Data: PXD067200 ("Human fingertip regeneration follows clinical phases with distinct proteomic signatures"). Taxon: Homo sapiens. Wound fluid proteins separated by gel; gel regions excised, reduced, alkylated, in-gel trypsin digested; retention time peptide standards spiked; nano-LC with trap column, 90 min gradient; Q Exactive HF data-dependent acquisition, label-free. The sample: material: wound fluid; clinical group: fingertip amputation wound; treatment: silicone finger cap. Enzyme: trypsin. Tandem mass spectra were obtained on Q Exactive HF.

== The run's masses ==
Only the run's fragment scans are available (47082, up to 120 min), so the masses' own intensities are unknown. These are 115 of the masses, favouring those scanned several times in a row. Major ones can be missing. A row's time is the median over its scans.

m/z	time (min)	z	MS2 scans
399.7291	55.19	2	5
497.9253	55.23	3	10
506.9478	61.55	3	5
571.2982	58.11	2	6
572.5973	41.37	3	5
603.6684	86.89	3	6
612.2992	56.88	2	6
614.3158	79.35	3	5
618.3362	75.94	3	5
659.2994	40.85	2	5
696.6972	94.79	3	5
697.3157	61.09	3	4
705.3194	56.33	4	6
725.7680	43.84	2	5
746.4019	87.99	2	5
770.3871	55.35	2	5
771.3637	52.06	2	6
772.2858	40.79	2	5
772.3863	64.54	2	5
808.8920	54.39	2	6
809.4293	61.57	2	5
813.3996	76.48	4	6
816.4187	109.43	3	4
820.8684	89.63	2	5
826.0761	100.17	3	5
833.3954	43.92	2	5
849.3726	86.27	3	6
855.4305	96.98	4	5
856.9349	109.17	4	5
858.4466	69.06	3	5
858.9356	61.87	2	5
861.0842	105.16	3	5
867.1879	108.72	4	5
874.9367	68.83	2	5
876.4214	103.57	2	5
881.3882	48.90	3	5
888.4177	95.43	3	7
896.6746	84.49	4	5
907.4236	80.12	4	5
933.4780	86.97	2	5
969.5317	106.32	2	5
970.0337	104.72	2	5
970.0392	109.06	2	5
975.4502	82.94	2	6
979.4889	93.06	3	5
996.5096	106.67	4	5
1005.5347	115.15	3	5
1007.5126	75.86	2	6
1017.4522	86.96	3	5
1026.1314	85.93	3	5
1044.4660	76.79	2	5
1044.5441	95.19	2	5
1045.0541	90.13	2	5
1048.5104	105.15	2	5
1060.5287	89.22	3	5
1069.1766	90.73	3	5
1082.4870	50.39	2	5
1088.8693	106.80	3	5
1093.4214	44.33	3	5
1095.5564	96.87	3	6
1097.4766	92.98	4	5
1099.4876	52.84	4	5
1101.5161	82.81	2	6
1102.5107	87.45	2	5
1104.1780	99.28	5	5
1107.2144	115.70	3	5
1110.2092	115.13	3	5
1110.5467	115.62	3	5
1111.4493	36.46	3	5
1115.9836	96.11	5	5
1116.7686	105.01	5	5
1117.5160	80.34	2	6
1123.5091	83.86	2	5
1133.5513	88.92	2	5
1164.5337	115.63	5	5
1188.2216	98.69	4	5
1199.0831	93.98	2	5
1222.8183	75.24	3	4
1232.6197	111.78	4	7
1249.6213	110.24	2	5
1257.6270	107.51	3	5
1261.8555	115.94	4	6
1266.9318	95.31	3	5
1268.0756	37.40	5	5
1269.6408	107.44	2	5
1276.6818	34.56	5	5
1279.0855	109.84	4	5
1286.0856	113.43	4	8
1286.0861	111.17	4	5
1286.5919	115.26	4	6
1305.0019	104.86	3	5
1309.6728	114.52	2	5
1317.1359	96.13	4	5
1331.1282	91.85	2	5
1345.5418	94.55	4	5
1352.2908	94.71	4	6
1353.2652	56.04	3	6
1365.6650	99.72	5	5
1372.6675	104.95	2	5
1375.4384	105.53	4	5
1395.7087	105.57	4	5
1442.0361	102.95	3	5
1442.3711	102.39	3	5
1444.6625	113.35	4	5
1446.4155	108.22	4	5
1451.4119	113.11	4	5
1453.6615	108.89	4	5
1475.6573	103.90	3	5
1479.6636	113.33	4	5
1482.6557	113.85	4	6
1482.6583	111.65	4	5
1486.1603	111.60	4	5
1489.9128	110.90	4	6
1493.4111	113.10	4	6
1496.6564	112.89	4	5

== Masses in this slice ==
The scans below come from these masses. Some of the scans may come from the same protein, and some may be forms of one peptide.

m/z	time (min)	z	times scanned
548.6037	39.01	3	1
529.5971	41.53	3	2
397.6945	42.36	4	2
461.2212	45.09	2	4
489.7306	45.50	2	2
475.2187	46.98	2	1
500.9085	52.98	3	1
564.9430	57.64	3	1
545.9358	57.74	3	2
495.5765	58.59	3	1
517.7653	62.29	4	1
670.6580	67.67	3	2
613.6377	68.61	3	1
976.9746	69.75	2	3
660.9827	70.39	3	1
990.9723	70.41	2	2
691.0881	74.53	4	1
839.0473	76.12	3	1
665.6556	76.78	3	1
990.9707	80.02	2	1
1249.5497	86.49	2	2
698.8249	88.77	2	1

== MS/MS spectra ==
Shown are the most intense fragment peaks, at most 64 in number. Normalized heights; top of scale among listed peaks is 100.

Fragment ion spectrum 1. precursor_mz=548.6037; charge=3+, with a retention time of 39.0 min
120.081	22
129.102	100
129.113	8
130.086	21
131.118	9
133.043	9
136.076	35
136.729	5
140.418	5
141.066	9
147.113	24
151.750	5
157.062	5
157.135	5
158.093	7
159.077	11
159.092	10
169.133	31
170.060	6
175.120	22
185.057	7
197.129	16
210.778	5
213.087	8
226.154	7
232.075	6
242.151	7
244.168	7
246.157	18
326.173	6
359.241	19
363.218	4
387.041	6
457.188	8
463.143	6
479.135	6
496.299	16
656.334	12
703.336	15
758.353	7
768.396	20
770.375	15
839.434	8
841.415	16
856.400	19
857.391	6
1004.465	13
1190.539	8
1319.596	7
Candidate: KPVEE[+57.0215]YANC[+57.0215]HLAR
Match confidence: moderate
Other candidates: KPVE[+57.0215]EYANC[+57.0215]HLAR - very weak
Same sequence; the site is what is uncertain.
Peak assignments for the leading candidate: 136.076: Y immonium, 175.120: y1, 359.241: y3, 246.157: y2, 841.415: y7, 496.299: y4, 770.375: y6, 1004.465: y8, 656.334: y5, 133.043: C(cam) immonium, 1190.539: y9, 129.113: R immonium, 758.353: y12^2+, 158.093: y1-NH3, 1319.596: y10, 226.154: b2, 326.173: PVE internal, 857.391: b7-NH3

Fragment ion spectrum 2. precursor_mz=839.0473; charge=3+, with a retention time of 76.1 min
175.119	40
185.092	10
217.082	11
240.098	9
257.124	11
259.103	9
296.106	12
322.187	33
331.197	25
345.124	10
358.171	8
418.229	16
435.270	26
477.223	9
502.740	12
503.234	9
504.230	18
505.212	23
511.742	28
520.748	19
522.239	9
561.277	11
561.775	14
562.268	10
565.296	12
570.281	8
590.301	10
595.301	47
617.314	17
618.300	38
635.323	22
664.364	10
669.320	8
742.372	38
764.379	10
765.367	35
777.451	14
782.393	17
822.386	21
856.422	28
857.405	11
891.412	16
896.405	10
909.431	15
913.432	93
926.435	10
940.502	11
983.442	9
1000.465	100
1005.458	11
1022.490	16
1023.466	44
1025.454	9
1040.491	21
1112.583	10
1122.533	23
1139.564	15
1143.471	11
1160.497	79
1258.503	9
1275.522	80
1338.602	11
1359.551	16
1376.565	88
Candidate: QQQHLFGSNVTDC[+57.0215]SGNFC[+57.0215]LFR
Match confidence: very strong
Other candidates: none found
Peak assignments: 1000.465: y8, 913.432: y7, 1376.565: y11, 1275.522: y10, 1160.497: y9, 595.301: y4, 1023.466: b9-NH3, 175.119: y1, 618.300: b5-NH3, 742.372: y5, 765.367: b6-NH3, 322.187: y2, 856.422: y6, 511.742: b9-H2O^2+, 435.270: y3, 1122.533: b10-NH3, 505.212: b4-NH3, 635.323: b5, 1040.491: b9, 822.386: b7-NH3, 520.748: b9^2+, 504.230: b4-H2O, 782.393: b6, 617.314: b5-H2O, 1022.490: b9-H2O, 1359.551: y11-NH3, 1139.564: b10, 561.775: b10-NH3^2+, 257.124: b2, 561.277: b10-H2O^2+, 217.082: TD internal, 1143.471: y9-NH3, 1338.602: b12-NH3, 764.379: b6-H2O, 896.405: y7-NH3, 522.239: b4, 983.442: y8-NH3, 259.103: GSN internal, 240.098: b2-NH3, 1258.503: y10-NH3, 669.320: b12-H2O^2+, 570.281: b10^2+, 358.171: GSNV internal

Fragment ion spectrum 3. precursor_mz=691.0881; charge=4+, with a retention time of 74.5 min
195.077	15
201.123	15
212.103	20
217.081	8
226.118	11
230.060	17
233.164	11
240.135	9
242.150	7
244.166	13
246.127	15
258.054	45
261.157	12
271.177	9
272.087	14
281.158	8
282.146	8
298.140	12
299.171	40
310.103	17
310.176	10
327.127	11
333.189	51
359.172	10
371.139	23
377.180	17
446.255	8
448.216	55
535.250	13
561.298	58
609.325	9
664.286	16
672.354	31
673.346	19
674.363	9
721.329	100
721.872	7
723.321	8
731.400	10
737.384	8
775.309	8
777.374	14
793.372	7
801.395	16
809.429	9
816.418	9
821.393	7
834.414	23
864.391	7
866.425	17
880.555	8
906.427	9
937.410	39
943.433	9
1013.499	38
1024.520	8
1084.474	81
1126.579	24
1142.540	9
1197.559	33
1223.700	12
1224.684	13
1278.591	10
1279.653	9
Candidate: NPDPWAKNLNEKDYELLC[+57.0215]LDGTR
Match confidence: strong
Other candidates: none found
Peak assignments: 721.329: y6, 561.298: y5, 448.216: y4, 333.189: y3, 834.414: y7, 212.103: b2, 310.103: b3-NH3, 195.077: b2-NH3, 327.127: b3

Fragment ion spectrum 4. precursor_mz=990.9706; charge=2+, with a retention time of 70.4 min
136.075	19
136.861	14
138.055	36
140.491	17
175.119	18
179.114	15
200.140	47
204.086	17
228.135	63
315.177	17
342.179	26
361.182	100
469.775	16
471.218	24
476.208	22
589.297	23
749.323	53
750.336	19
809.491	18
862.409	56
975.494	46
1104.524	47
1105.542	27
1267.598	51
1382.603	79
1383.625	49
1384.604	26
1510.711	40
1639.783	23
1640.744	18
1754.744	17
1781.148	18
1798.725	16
Candidate: NLNEKDYELLC[+57.0215]LDGT[+27.9949]R
Match confidence: strong
Other candidates: none found
Peak assignments: 361.182: y3, 1382.603: y11, 228.135: b2, 862.409: y7, 749.323: y6, 1267.598: y10, 1104.524: y9, 200.140: a2, 975.494: y8, 1510.711: y12, 342.179: b3, 471.218: b4, 589.297: y5, 1639.783: y13, 476.208: y4, 136.075: Y immonium, 175.119: y1

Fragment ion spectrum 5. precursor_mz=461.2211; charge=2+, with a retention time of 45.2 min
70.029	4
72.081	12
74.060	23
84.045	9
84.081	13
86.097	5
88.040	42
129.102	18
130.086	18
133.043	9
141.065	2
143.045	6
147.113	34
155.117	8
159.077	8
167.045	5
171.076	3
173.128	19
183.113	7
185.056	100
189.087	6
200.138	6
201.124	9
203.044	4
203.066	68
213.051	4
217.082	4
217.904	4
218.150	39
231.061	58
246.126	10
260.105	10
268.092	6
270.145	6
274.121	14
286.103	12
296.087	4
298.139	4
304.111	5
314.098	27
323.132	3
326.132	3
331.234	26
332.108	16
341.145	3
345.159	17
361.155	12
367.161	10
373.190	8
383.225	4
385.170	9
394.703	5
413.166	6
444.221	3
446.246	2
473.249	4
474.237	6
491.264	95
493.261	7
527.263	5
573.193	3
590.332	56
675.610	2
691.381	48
Candidate: DDTVC[+57.0215]LAK
Match confidence: very strong
Other candidates: none found
Peak assignments: 491.264: y4, 203.066: a2, 231.061: b2, 590.332: y5, 691.381: y6, 88.040: a1, 218.150: y2, 147.113: y1, 314.098: b3-H2O, 331.234: y3, 74.060: T immonium, 130.086: y1-NH3, 129.102: y1-H2O, 345.159: C[+57.0215]LA internal, 332.108: b3, 274.121: C[+57.0215]L internal, 84.081: K-NH3 immonium, 72.081: V immonium, 361.155: TVC[+57.0215] internal, 260.105: VC[+57.0215] internal, 246.126: C[+57.0215]L-CO internal, 201.124: y2-NH3, 133.043: C(cam) immonium, 373.190: VC[+57.0215]L internal, 413.166: b4-H2O, 474.237: y4-NH3, 189.087: DT-CO internal, 200.138: y2-H2O, 304.111: a3, 86.097: L/I immonium, 394.703: y7-H2O^2+, 217.082: DT internal, 213.051: b2-H2O, 573.193: b5-H2O

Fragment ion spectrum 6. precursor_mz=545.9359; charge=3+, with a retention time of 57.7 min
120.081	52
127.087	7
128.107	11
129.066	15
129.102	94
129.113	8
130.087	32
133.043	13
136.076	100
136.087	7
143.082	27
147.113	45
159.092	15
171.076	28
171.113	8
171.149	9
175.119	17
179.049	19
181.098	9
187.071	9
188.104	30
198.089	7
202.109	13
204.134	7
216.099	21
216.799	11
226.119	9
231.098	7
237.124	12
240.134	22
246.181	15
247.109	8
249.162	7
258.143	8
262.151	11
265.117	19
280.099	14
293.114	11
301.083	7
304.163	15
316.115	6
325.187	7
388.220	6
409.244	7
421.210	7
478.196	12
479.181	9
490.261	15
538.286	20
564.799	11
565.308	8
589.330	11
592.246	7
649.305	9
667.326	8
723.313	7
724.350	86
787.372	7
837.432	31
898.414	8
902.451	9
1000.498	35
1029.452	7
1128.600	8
Candidate: NTYEKYLGEEYVK
Match confidence: very strong
Other candidates: none found
Peak assignments: 136.076: Y immonium, 129.102: y1-H2O, 724.350: y6, 147.113: y1, 1000.498: y8, 130.087: y1-NH3, 837.432: y7, 188.104: a2, 240.134: EK-H2O internal, 216.099: b2, 538.286: y4, 265.117: TY internal, 246.181: y2, 237.124: TY-CO internal, 293.114: YE internal, 564.799: y9^2+, 187.071: GE internal, 258.143: EK internal, 667.326: y5, 171.113: LG internal, 1128.600: y9, 247.109: TY-H2O internal, 198.089: b2-H2O, 409.244: y3, 421.210: YEK internal, 316.115: GEE internal

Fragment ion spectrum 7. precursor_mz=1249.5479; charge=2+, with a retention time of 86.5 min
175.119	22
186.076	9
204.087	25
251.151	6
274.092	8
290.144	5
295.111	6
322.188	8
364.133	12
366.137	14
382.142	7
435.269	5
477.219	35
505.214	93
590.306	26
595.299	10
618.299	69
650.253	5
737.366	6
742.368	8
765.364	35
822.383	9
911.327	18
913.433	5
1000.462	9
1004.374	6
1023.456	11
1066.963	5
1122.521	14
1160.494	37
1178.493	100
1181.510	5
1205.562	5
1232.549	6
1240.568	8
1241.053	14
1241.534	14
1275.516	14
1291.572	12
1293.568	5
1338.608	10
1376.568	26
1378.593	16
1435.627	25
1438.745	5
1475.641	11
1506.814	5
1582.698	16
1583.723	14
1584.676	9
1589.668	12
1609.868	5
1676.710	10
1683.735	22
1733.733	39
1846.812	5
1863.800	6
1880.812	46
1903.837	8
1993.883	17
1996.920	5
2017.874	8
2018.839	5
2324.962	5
Relative to scan 2, the neutral mass is about 17.04 Da lighter. Recurring here: scan 2's y3, y4, y5, y7, y8, y9, y10 and y11. Moved by the same mass: that scan's b5 to 618.299, b6 to 765.364, b9 to 1023.456, b10 to 1122.521.
Candidate: [-17.0265]-QQQHLFGSNVTDC[+57.0215]SGNFC[+57.0215]LFR
Match confidence: very strong
Other candidates: none found
Peak assignments: 505.214: b4, 618.299: b5, 1880.812: y16, 1733.733: y15, 1160.494: y9, 765.364: b6, 477.219: a4, 590.306: a5, 1376.568: y11, 175.119: y1, 1993.883: y17, 1275.516: y10, 1122.521: b10, 1241.053: prec-NH3^2+, 1589.668: y13, 1023.456: b9, 1475.641: y12, 1338.608: b12, 595.299: y4, 1676.710: y14, 1000.462: y8, 822.383: b7, 742.368: y5, 322.188: y2, 1863.800: y16-NH3, 251.151: HL internal, 737.366: a6, 1205.562: b11-H2O, 913.433: y7, 435.269: y3

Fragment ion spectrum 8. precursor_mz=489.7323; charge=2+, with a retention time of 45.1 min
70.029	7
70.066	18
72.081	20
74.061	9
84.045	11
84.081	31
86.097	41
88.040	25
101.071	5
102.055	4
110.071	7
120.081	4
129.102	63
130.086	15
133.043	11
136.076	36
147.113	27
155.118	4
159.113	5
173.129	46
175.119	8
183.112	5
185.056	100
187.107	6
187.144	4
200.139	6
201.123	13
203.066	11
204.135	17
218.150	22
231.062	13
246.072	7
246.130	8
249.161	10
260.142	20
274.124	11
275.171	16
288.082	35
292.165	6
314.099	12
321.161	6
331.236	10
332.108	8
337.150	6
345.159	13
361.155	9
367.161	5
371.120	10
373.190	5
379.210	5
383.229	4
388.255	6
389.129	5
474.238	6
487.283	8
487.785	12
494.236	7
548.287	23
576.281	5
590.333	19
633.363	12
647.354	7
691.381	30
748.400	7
Candidate: [+57.0215]-DDTVC[+57.0215]LAK
Match confidence: weak
Other candidates: DD[+57.0215]TVC[+57.0215]LAK - very weak; D[+57.0215]DTVC[+57.0215]LAK - very weak
Same sequence; the site is what is uncertain.
Peak assignments for the leading candidate: 129.102: y1-H2O, 86.097: L/I immonium, 288.082: b2, 84.081: K-NH3 immonium, 691.381: y6, 147.113: y1, 88.040: D immonium, 218.150: y2, 72.081: V immonium, 590.333: y5, 130.086: y1-NH3, 345.159: C[+57.0215]LA internal, 201.123: y2-NH3, 133.043: C(cam) immonium, 371.120: b3-H2O, 331.236: y3, 74.061: T immonium, 361.155: TVC[+57.0215] internal, 200.139: y2-H2O, 474.238: y4-NH3, 373.190: VC[+57.0215]L internal, 389.129: b3

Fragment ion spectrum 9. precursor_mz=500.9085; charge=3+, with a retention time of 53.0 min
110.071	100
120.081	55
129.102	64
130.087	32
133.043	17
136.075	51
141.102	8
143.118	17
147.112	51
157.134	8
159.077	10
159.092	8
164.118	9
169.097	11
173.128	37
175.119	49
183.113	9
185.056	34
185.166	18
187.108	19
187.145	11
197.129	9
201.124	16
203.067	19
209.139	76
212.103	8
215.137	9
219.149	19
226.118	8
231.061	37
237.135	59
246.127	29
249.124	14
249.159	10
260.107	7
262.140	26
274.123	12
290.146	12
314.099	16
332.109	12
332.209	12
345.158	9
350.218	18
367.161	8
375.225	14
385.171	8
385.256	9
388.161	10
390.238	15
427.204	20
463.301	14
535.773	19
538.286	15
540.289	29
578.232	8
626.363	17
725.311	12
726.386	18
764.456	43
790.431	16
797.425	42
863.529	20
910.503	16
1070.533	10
Compared with scan 5, the neutral mass is about 579.28 Da heavier. Shared peaks include scan 5's b2 and b3. Shifted by that mass: that scan's y1 to 726.386 (y5 here), y2 to 797.425 (y6 here), y3 to 910.503 (y7 here), y4 to 1070.533 (y8 here).
Candidate: DDTVC[+57.0215]LAK[+58.0055]LHDR
Match confidence: moderate
Other candidates: none found
Peak assignments: 110.071: H immonium, 175.119: y1, 797.425: y6, 231.061: b2, 540.289: y4, 427.204: y3, 203.067: a2, 535.773: y8^2+, 726.386: y5, 133.043: C(cam) immonium, 910.503: y7, 314.099: b3-H2O, 332.109: b3, 290.146: y2, 1070.533: y8, 345.158: C[+57.0215]LA internal

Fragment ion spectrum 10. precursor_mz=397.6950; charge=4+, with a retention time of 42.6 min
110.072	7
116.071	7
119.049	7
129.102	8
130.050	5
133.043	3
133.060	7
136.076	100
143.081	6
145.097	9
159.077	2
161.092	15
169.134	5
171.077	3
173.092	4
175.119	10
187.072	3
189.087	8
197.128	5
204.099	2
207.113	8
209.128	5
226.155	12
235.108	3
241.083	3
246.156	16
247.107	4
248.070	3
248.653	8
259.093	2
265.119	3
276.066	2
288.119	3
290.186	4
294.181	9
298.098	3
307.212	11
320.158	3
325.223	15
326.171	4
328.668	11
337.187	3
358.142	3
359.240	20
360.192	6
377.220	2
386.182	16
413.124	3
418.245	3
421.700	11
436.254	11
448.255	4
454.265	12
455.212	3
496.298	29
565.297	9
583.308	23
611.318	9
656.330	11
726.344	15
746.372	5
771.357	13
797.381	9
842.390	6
Candidate: KPVEEYAN[+0.9840]C[+57.0215]HLAR
Match confidence: very strong
Other candidates: none found
Peak assignments: 136.076: Y immonium, 496.298: y4, 583.308: b5, 359.240: y3, 246.156: y2, 386.182: y6^2+, 325.223: b3, 771.357: y6, 226.155: b2, 454.265: b4, 656.330: y5, 328.668: y5^2+, 307.212: b3-H2O, 436.254: b4-H2O, 421.700: y7^2+, 175.119: y1, 565.297: b5-H2O, 207.113: YA-CO internal, 248.653: y4^2+, 110.072: H immonium, 842.390: y7, 746.372: b6, 209.128: b2-NH3, 169.134: PV-CO internal, 197.128: PV internal, 326.171: PVE internal, 298.098: C[+57.0215]H internal, 187.072: AN[+0.9840] internal, 455.212: PVEE internal, 241.083: EE-H2O internal, 320.158: y5-NH3^2+, 248.070: N[+0.9840]C[+57.0215]-CO internal, 133.043: C(cam) immonium, 235.108: YA internal, 413.124: N[+0.9840]C[+57.0215]H internal, 276.066: N[+0.9840]C[+57.0215] internal, 159.077: AN[+0.9840]-CO internal, 259.093: EE internal

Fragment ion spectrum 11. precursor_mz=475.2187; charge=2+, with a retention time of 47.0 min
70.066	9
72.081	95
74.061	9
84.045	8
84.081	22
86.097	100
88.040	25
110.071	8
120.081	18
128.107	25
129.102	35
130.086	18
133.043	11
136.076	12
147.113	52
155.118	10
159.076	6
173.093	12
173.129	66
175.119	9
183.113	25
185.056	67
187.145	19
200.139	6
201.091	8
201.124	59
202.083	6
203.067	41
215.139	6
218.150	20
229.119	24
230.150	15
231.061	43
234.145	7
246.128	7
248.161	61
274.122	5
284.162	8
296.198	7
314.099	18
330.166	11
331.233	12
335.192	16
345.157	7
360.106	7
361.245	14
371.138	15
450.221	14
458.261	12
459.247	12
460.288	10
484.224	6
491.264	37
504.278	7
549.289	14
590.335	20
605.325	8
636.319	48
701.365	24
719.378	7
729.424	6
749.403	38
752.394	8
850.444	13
Compared with scan 5, the neutral mass is about 28.00 Da heavier. Shared peaks include that scan's b2, y1, y2, y3, y4 and y5. Shifted by that mass: scan 5's b3 to 360.106, y6 to 719.378.
Candidate: DDT[+27.9949]VC[+57.0215]LAK
Match confidence: strong
Other candidates: none found
Peak assignments: 86.097: L/I immonium, 72.081: V immonium, 201.124: y2-NH3, 147.113: y1, 231.061: b2, 203.067: a2, 491.264: y4, 129.102: y1-H2O, 88.040: a1, 701.365: y6-H2O, 229.119: T[+27.9949]V internal, 84.081: K-NH3 immonium, 218.150: y2, 590.335: y5, 130.086: y1-NH3, 331.233: y3, 133.043: C(cam) immonium, 719.378: y6, 246.128: C[+57.0215]L-CO internal, 345.157: C[+57.0215]LA internal, 360.106: b3, 200.139: y2-H2O, 274.122: C[+57.0215]L internal

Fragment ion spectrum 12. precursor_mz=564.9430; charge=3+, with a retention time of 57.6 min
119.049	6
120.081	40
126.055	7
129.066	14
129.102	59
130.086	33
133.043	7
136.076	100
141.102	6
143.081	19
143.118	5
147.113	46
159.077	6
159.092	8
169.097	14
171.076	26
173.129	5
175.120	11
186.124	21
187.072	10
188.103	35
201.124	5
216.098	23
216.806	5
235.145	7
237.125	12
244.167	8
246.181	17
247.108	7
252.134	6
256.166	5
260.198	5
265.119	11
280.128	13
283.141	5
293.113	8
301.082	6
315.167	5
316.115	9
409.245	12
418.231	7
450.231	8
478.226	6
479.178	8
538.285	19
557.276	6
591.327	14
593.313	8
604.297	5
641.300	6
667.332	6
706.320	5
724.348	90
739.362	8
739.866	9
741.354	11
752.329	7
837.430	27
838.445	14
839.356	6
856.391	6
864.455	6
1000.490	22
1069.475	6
Relative to scan 6, this peptide measures about 57.02 Da heavier. The peaks in common include scan 6's y1, y2, y3, y4, y5, y6, y7 and y8. Moved by the same mass, divided by the ion's charge: scan 6's y9^2+ to 593.313.
Candidate: NTYEK[+57.0215]YLGEEYVK
Match confidence: moderate
Other candidates: NTYE[+57.0215]KYLGEEYVK - very weak
Same sequence; the site is what is uncertain.
Peak assignments for the leading candidate: 136.076: Y immonium, 724.348: y6, 129.102: y1-H2O, 147.113: y1, 188.103: a2, 130.086: y1-NH3, 837.430: y7, 216.098: b2, 1000.490: y8, 538.285: y4, 246.181: y2, 237.125: TY-CO internal, 409.245: y3, 265.119: TY internal, 187.072: GE internal, 316.115: GEE internal, 739.866: y11^2+ isotope, 293.113: YE internal, 593.313: y9^2+, 479.178: GEEY internal, 739.362: y11^2+, 247.108: TY-H2O internal, 839.356: b6-NH3, 667.332: y5, 159.077: GE-CO internal, 856.391: b6, 478.226: YEK[+57.0215] internal, 315.167: EK[+57.0215] internal

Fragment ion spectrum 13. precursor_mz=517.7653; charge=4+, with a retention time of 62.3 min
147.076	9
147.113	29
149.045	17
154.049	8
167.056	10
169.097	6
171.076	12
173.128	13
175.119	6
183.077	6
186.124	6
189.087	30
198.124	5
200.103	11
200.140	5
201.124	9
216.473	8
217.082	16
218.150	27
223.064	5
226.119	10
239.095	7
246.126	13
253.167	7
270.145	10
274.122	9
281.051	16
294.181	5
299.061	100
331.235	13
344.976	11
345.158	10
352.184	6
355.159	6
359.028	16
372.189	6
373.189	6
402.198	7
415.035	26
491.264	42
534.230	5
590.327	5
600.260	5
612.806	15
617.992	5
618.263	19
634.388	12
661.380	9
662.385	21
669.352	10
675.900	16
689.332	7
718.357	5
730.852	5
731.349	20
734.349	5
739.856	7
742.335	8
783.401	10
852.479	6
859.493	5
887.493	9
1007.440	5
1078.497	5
Compared with scan 5, the neutral mass is about 1146.60 Da heavier. The peaks in common include that scan's y1, y2, y3, y4 and y5.
Candidate: SETK[+57.0215]DLLFRDDTVC[+57.0215]LAK
Match confidence: weak
Other candidates: [+57.0215]-SETKDLLFRDDTVC[+57.0215]LAK - very weak; SETKD[+57.0215]LLFRDDTVC[+57.0215]LAK - very weak
Same sequence; the site is what is uncertain.
Peak assignments for the leading candidate: 491.264: y4, 189.087: a2, 147.113: y1, 218.150: y2, 731.349: b6, 618.263: b5, 217.082: b2, 612.806: y10^2+, 331.235: y3, 669.352: y11^2+, 783.401: y13^2+, 345.158: C[+57.0215]LA internal, 201.124: y2-NH3, 739.856: b12^2+, 402.198: TK[+57.0215]D internal, 689.332: b11^2+, 373.189: VC[+57.0215]L internal, 200.140: y2-H2O, 590.327: y5, 730.852: b12-H2O^2+, 617.992: y15^3+, 534.230: FRDD internal, 600.260: b5-H2O

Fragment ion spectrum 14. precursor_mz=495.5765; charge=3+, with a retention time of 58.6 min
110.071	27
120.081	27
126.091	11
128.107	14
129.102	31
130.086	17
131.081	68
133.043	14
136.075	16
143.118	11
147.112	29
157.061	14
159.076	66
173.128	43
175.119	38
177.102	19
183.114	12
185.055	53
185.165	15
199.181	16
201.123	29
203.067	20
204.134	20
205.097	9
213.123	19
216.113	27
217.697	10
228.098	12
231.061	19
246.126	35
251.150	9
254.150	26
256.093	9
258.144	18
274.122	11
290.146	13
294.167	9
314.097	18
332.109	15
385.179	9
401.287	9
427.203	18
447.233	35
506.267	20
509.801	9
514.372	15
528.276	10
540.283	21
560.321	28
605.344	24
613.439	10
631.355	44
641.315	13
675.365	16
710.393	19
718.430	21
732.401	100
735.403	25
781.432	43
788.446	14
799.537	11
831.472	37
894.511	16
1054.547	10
Compared with scan 5, the neutral mass is about 563.28 Da heavier. Shared peaks include that scan's b2 and b3. Moved by the same mass: scan 5's y1 to 710.393 (y5 here), y2 to 781.432 (y6 here), y3 to 894.511 (y7 here), y4 to 1054.547 (y8 here).
Candidate: DDTVC[+57.0215]LAK[+42.0106]LHDR
Match confidence: strong
Other candidates: none found
Peak assignments: 781.432: y6, 175.119: y1, 110.071: H immonium, 540.283: y4, 203.067: a2, 710.393: y5, 231.061: b2, 427.203: y3, 314.097: b3-H2O, 894.511: y7, 332.109: b3, 133.043: C(cam) immonium, 290.146: y2, 143.118: K(ac) immonium, 126.091: K(ac)-NH3 immonium, 1054.547: y8

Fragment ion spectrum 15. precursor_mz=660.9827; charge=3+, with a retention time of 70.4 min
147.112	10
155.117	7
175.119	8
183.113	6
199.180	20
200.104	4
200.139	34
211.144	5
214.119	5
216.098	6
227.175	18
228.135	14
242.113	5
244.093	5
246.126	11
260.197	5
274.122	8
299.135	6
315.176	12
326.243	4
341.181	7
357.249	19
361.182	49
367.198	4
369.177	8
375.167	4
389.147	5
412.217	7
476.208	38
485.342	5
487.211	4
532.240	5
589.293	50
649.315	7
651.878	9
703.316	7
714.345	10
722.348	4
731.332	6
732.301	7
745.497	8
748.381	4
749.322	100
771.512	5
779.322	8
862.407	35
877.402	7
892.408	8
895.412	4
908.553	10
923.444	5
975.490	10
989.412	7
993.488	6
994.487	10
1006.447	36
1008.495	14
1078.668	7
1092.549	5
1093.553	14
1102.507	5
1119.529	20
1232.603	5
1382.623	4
The same neutral mass as scan 4, at another charge and at about the same time. Recurring here: that scan's y1, y3, y4, y5, y6, y7, y8 and y11.
Candidate: NLNEKDYELLC[+57.0215]LDGT[+27.9949]R
Match confidence: strong
Other candidates: none found
Peak assignments: 749.322: y6, 589.293: y5, 361.182: y3, 476.208: y4, 1006.447: b8, 862.407: y7, 200.139: a2, 199.180: LL-CO internal, 1119.529: b9, 227.175: LL internal, 228.135: b2, 246.126: LC[+57.0215]-CO internal, 975.490: y8, 714.345: b6, 175.119: y1, 274.122: LC[+57.0215] internal, 989.412: b8-NH3, 877.402: b7, 732.301: y6-NH3, 216.098: NE-CO internal, 1102.507: b9-NH3, 1232.603: b10, 244.093: NE internal, 389.147: C[+57.0215]LD internal, 375.167: y6^2+, 1382.623: y11, 487.211: NEKD internal

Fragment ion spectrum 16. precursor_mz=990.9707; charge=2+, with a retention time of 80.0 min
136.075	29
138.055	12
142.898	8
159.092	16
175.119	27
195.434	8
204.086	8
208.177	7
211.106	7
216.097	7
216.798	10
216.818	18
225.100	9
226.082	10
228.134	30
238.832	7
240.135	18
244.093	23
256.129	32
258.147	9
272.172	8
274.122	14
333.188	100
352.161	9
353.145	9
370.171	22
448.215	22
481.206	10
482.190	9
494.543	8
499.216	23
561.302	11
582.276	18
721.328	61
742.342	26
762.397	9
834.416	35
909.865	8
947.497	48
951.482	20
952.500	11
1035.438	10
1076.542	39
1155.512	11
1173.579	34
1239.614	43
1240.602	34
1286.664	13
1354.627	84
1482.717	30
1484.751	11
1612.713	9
Against scan 3, this peptide measures about 780.40 Da lighter. Shared peaks include that scan's y3, y4, y5, y6 and y7.
Candidate: [+27.9949]-NLNEKDYELLC[+57.0215]LDGTR
Match confidence: moderate
Other candidates: none found
Peak assignments: 333.188: y3, 1354.627: y11, 721.328: y6, 947.497: y8, 1239.614: y10, 1076.542: y9, 834.416: y7, 256.129: b2, 1482.717: y12, 228.134: a2, 136.075: Y immonium, 175.119: y1, 742.342: b6, 499.216: b4, 244.093: NE internal, 370.171: b3, 448.215: y4, 240.135: EK-H2O internal, 274.122: LC[+57.0215] internal, 561.302: y5, 226.082: NE-H2O internal, 481.206: b4-H2O, 258.147: EK internal, 352.161: b3-H2O, 353.145: b3-NH3, 482.190: b4-NH3, 216.097: NE-CO internal

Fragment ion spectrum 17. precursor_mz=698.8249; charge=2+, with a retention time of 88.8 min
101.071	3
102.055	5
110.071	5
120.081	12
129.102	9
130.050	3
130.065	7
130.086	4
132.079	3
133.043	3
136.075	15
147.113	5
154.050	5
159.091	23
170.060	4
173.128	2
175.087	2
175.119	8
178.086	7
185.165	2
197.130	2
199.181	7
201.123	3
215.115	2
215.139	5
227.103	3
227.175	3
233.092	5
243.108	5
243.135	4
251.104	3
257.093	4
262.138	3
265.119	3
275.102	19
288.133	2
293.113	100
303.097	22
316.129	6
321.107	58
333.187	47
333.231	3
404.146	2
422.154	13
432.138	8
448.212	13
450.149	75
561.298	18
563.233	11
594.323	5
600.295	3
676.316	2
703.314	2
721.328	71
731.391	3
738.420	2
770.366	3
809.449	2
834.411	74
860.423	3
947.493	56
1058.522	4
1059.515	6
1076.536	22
Compared with scan 3, this peptide measures about 1364.69 Da lighter. The peaks in common include scan 3's y3, y4, y5, y6 and y7.
Candidate: [+42.0106]-DYELLC[+57.0215]LDGTR
Match confidence: moderate
Other candidates: none found
Peak assignments: 293.113: a2, 450.149: b3, 834.411: y7, 721.328: y6, 321.107: b2, 947.493: y8, 333.187: y3, 303.097: b2-H2O, 1076.536: y9, 561.298: y5, 136.075: Y immonium, 448.212: y4, 422.154: a3, 563.233: b4, 175.119: y1, 432.138: b3-H2O, 199.181: LL-CO internal, 1059.515: y9-NH3, 102.055: E immonium, 215.139: EL-CO internal, 243.135: EL internal, 1058.522: y9-H2O, 227.175: LL internal, 130.050: a1, 133.043: C(cam) immonium, 676.316: b5, 703.314: y6-H2O

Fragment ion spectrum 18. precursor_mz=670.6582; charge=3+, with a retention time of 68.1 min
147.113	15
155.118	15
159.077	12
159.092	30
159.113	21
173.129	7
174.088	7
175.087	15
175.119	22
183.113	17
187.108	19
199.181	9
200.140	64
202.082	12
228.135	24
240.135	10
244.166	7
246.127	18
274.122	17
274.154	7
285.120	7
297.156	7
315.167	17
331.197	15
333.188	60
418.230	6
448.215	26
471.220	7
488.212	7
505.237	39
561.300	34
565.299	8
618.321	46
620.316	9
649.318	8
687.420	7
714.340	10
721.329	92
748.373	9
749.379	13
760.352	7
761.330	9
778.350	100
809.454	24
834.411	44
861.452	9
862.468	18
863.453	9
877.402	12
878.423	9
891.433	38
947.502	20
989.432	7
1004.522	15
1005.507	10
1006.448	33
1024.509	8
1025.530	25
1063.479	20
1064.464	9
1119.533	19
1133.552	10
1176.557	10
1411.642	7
Relative to scan 4, the neutral mass is about 29.03 Da heavier. Shared peaks include scan 4's b2, b4 and y1. Moved by the same mass: that scan's y4 to 505.237, y5 to 618.321, y6 to 778.350, y7 to 891.433, y8 to 1004.522.
Candidate: NLNEKDYELLC[+57.0215]LD[+57.0215]GTR
Match confidence: moderate
Other candidates: none found
Peak assignments: 778.350: y6, 200.140: a2, 333.188: y3, 618.321: y5, 505.237: y4, 891.433: y7, 1006.448: b8, 228.135: b2, 175.119: y1, 1119.533: b9, 246.127: LC[+57.0215]-CO internal, 274.122: LC[+57.0215] internal, 1004.522: y8, 877.402: b7, 159.077: GT internal, 1133.552: y9, 714.340: b6, 761.330: y6-NH3, 488.212: y4-NH3, 471.220: b4, 1411.642: y11

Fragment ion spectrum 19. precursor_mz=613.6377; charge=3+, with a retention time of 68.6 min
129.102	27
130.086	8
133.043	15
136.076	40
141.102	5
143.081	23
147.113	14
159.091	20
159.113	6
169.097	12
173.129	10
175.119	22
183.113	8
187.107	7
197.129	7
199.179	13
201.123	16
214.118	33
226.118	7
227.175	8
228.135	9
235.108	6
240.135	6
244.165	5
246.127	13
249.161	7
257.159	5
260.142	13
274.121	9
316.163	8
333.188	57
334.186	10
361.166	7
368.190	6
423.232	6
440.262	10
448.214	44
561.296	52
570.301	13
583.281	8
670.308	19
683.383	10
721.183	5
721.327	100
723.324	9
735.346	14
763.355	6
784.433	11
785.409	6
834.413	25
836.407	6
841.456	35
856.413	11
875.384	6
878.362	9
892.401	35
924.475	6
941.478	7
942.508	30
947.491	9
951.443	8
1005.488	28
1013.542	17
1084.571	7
Relative to scan 3, the neutral mass is about 922.43 Da lighter. The peaks in common include scan 3's y3, y4, y5, y6 and y7.
Candidate: LNEKDYELLC[+57.0215]LDGTR
Match confidence: very strong
Other candidates: none found
Peak assignments: 721.327: y6, 333.188: y3, 561.296: y5, 448.214: y4, 136.076: Y immonium, 892.401: b7, 1005.488: b8, 834.413: y7, 175.119: y1, 133.043: C(cam) immonium, 199.179: LL-CO internal, 246.127: LC[+57.0215]-CO internal, 947.491: y8, 274.121: LC[+57.0215] internal, 228.135: b2, 316.163: y3-NH3, 227.175: LL internal, 361.166: y6^2+, 763.355: b6, 875.384: b7-NH3

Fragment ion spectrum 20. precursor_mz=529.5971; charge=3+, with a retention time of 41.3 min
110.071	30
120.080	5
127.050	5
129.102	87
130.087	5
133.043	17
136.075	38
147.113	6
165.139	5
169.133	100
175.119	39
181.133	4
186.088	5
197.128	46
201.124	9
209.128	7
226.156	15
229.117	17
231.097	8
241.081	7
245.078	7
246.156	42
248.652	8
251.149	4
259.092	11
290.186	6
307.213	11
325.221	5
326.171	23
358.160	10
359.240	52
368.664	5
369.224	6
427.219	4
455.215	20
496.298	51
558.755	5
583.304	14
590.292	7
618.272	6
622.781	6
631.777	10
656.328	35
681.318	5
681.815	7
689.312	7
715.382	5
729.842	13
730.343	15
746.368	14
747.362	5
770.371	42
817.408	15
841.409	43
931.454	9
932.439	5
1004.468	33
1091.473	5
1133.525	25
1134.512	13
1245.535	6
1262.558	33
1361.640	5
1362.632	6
Relative to scan 10, this peptide measures about 0.98 Da lighter. Recurring here: that scan's b5, b6, y1, y2, y3, y4, y4^2+ and y5. Moved by the same mass: scan 10's y6 to 770.371, y7 to 841.409.
Candidate: KPVEEYANC[+57.0215]HLAR
Match confidence: very strong
Other candidates: none found
Peak assignments: 169.133: PV-CO internal, 359.240: y3, 496.298: y4, 197.128: PV internal, 841.409: y7, 770.371: y6, 246.156: y2, 175.119: y1, 136.075: Y immonium, 656.328: y5, 1004.468: y8, 1262.558: y10, 110.071: H immonium, 1133.525: y9, 326.171: PVE internal, 455.215: PVEE internal, 229.117: VE internal, 133.043: C(cam) immonium, 817.408: b7, 226.156: b2, 730.343: y12^2+ isotope, 746.368: b6, 583.304: b5, 729.842: y12^2+, 259.092: EE internal, 307.213: b3-H2O, 358.160: VEE internal, 631.777: y10^2+, 931.454: b8, 201.124: VE-CO internal, 231.097: EE-CO internal, 248.652: y4^2+, 681.815: y11^2+ isotope, 209.128: b2-NH3, 241.081: EE-H2O internal, 689.312: PVEEYA internal, 622.781: y10-H2O^2+, 618.272: PVEEY internal, 1362.632: y11 isotope, 1245.535: y10-NH3, 186.088: AN internal, 681.318: y11^2+, 1361.640: y11, 325.221: b3, 1091.473: b9, 558.755: y9-NH3^2+, 251.149: HL internal

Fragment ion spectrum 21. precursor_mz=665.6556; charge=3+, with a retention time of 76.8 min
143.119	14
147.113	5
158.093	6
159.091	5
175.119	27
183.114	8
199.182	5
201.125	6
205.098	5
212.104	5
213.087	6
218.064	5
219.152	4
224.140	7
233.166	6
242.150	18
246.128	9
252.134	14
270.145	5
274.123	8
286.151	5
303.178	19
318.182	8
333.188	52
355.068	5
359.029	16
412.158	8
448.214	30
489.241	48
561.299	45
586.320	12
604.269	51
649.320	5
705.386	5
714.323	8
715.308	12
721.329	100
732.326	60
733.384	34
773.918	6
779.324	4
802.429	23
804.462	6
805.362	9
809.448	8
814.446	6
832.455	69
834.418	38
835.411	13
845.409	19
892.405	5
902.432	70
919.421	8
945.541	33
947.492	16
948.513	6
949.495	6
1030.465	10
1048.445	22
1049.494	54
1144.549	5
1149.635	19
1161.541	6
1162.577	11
Against scan 19, the neutral mass is about 156.05 Da heavier. The peaks in common include that scan's y1, y3, y4, y5, y6, y7 and y8. Moved by the same mass: scan 19's b6 to 919.421 (b7 here), b8 to 1161.541 (b9 here).
Candidate: [+42.0106]-NLNEKDYELLC[+57.0215]LDGTR
Match confidence: moderate
Other candidates: none found
Peak assignments: 721.329: y6, 333.188: y3, 561.299: y5, 834.418: y7, 448.214: y4, 175.119: y1, 242.150: a2, 947.492: y8, 252.134: b2-H2O, 919.421: b7, 1161.541: b9, 158.093: y1-NH3, 270.145: b2

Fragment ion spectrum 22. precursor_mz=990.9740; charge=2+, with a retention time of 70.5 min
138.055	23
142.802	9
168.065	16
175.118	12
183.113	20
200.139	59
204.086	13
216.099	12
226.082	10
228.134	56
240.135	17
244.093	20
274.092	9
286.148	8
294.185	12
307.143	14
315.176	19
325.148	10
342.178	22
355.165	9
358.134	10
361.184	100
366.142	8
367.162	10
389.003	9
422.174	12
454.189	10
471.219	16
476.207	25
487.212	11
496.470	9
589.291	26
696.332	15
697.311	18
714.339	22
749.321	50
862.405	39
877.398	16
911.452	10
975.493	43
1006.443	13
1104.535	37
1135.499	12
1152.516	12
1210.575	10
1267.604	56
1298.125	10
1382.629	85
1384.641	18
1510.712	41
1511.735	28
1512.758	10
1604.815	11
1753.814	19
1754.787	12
The same precursor as scan 4 and at about the same time. The peaks in common include scan 4's y5, y6, y7, y8, y9, y10, y11 and y12.
Candidate: NLNEKDYELLC[+57.0215]LDGT[+27.9949]R
Match confidence: strong
Other candidates: none found
Peak assignments: 361.184: y3, 1382.629: y11, 200.139: a2, 1267.604: y10, 228.134: b2, 749.321: y6, 975.493: y8, 1510.712: y12, 862.405: y7, 1104.535: y9, 589.291: y5, 476.207: y4, 714.339: b6, 342.178: b3, 244.093: NE internal, 1753.814: y14, 697.311: b6-NH3, 877.398: b7, 471.219: b4, 696.332: b6-H2O, 1006.443: b8, 175.118: y1, 216.099: NE-CO internal, 487.212: NEKD internal, 454.189: b4-NH3, 226.082: NE-H2O internal, 325.148: b3-NH3, 286.148: y2-H2O

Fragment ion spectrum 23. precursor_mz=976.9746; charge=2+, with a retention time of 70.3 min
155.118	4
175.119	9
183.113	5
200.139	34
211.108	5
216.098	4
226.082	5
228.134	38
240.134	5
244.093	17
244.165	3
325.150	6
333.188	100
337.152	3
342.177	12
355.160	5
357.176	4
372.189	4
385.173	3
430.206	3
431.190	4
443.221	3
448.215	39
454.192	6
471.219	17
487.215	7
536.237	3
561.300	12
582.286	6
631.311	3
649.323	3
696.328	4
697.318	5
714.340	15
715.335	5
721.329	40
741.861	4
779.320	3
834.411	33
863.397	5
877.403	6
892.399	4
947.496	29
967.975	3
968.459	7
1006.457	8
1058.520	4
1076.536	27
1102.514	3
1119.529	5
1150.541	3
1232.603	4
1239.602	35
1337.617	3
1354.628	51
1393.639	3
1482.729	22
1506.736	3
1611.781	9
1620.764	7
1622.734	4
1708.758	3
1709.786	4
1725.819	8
Relative to scan 15, the neutral mass is about 27.99 Da lighter. Shared peaks include that scan's b2, b6, b7, b9, b10 and y1. Shifted by that mass: that scan's y3 to 333.188, y4 to 448.215, y5 to 561.300, y6 to 721.329, y7 to 834.411.
Candidate: NLNEKDYELLC[+57.0215]LDGTR
Match confidence: very strong
Other candidates: none found
Peak assignments: 333.188: y3, 1354.628: y11, 721.329: y6, 448.215: y4, 228.134: b2, 1239.602: y10, 200.139: a2, 834.411: y7, 947.496: y8, 1076.536: y9, 1482.729: y12, 244.093: NE internal, 471.219: b4, 714.340: b6, 342.177: b3, 561.300: y5, 1611.781: y13, 175.119: y1, 1725.819: y14, 1620.764: b13, 968.459: prec-NH3^2+, 487.215: NEKD internal, 877.403: b7, 454.192: b4-NH3, 325.150: b3-NH3, 582.286: b5-NH3, 697.318: b6-NH3, 1119.529: b9, 226.082: NE-H2O internal, 211.108: b2-NH3, 1058.520: y9-H2O, 216.098: NE-CO internal, 1232.603: b10, 357.176: LNE internal, 372.189: NEK internal, 741.861: y12^2+, 696.328: b6-H2O, 431.190: y4-NH3, 967.975: prec-H2O^2+, 1102.514: b9-NH3, 430.206: y4-H2O, 536.237: EKDY internal, 443.221: a4

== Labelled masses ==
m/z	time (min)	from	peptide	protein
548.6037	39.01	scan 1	KPVEE[+57.0215]YANC[+57.0215]HLAR (uncertain)	TF, if the peptide is right
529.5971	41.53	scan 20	KPVEEYANC[+57.0215]HLAR	TF
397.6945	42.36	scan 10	KPVEEYAN[+0.9840]C[+57.0215]HLAR	TF
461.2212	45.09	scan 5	DDTVC[+57.0215]LAK	TF
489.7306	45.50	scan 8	[+57.0215]-DDTVC[+57.0215]LAK (only a guess)	TF, if the peptide is right
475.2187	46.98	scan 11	DDT[+27.9949]VC[+57.0215]LAK	TF
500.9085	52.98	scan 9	DDTVC[+57.0215]LAK[+58.0055]LHDR (uncertain)	TF, if the peptide is right
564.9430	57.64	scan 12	NTYEK[+57.0215]YLGEEYVK (site uncertain)	TF
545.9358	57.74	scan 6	NTYEKYLGEEYVK	TF
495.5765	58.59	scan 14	DDTVC[+57.0215]LAK[+42.0106]LHDR	TF
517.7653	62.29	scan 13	SETK[+57.0215]DLLFRDDTVC[+57.0215]LAK (uncertain)	TF, if the peptide is right
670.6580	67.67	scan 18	NLNEKDYELLC[+57.0215]LD[+57.0215]GTR (uncertain)	TF, if the peptide is right
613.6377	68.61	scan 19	LNEKDYELLC[+57.0215]LDGTR	TF
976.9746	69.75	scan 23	NLNEKDYELLC[+57.0215]LDGTR	TF
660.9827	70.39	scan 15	NLNEKDYELLC[+57.0215]LDGT[+27.9949]R	TF
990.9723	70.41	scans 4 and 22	NLNEKDYELLC[+57.0215]LDGT[+27.9949]R	TF
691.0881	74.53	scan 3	NPDPWAKNLNEKDYELLC[+57.0215]LDGTR	TF
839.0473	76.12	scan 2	QQQHLFGSNVTDC[+57.0215]SGNFC[+57.0215]LFR	TF
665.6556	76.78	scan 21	[+42.0106]-NLNEKDYELLC[+57.0215]LDGTR (uncertain)	TF, if the peptide is right
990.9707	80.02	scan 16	[+27.9949]-NLNEKDYELLC[+57.0215]LDGTR (uncertain)	TF, if the peptide is right
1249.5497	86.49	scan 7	[-17.0265]-QQQHLFGSNVTDC[+57.0215]SGNFC[+57.0215]LFR	TF
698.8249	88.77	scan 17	[+42.0106]-DYELLC[+57.0215]LDGTR (uncertain)	TF, if the peptide is right

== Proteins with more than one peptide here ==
- Scans 2, 3, 4, 5, 6, 7, 10, 11, 12, 14, 15, 19, 20, 22 and 23: 8 peptides of Serotransferrin (TF, P02787). These scans cover residues 565-600, 622-642 and 652-676 of its 698 residues. Scans 1, 8, 9, 13, 16, 17, 18 and 21 may belong here too.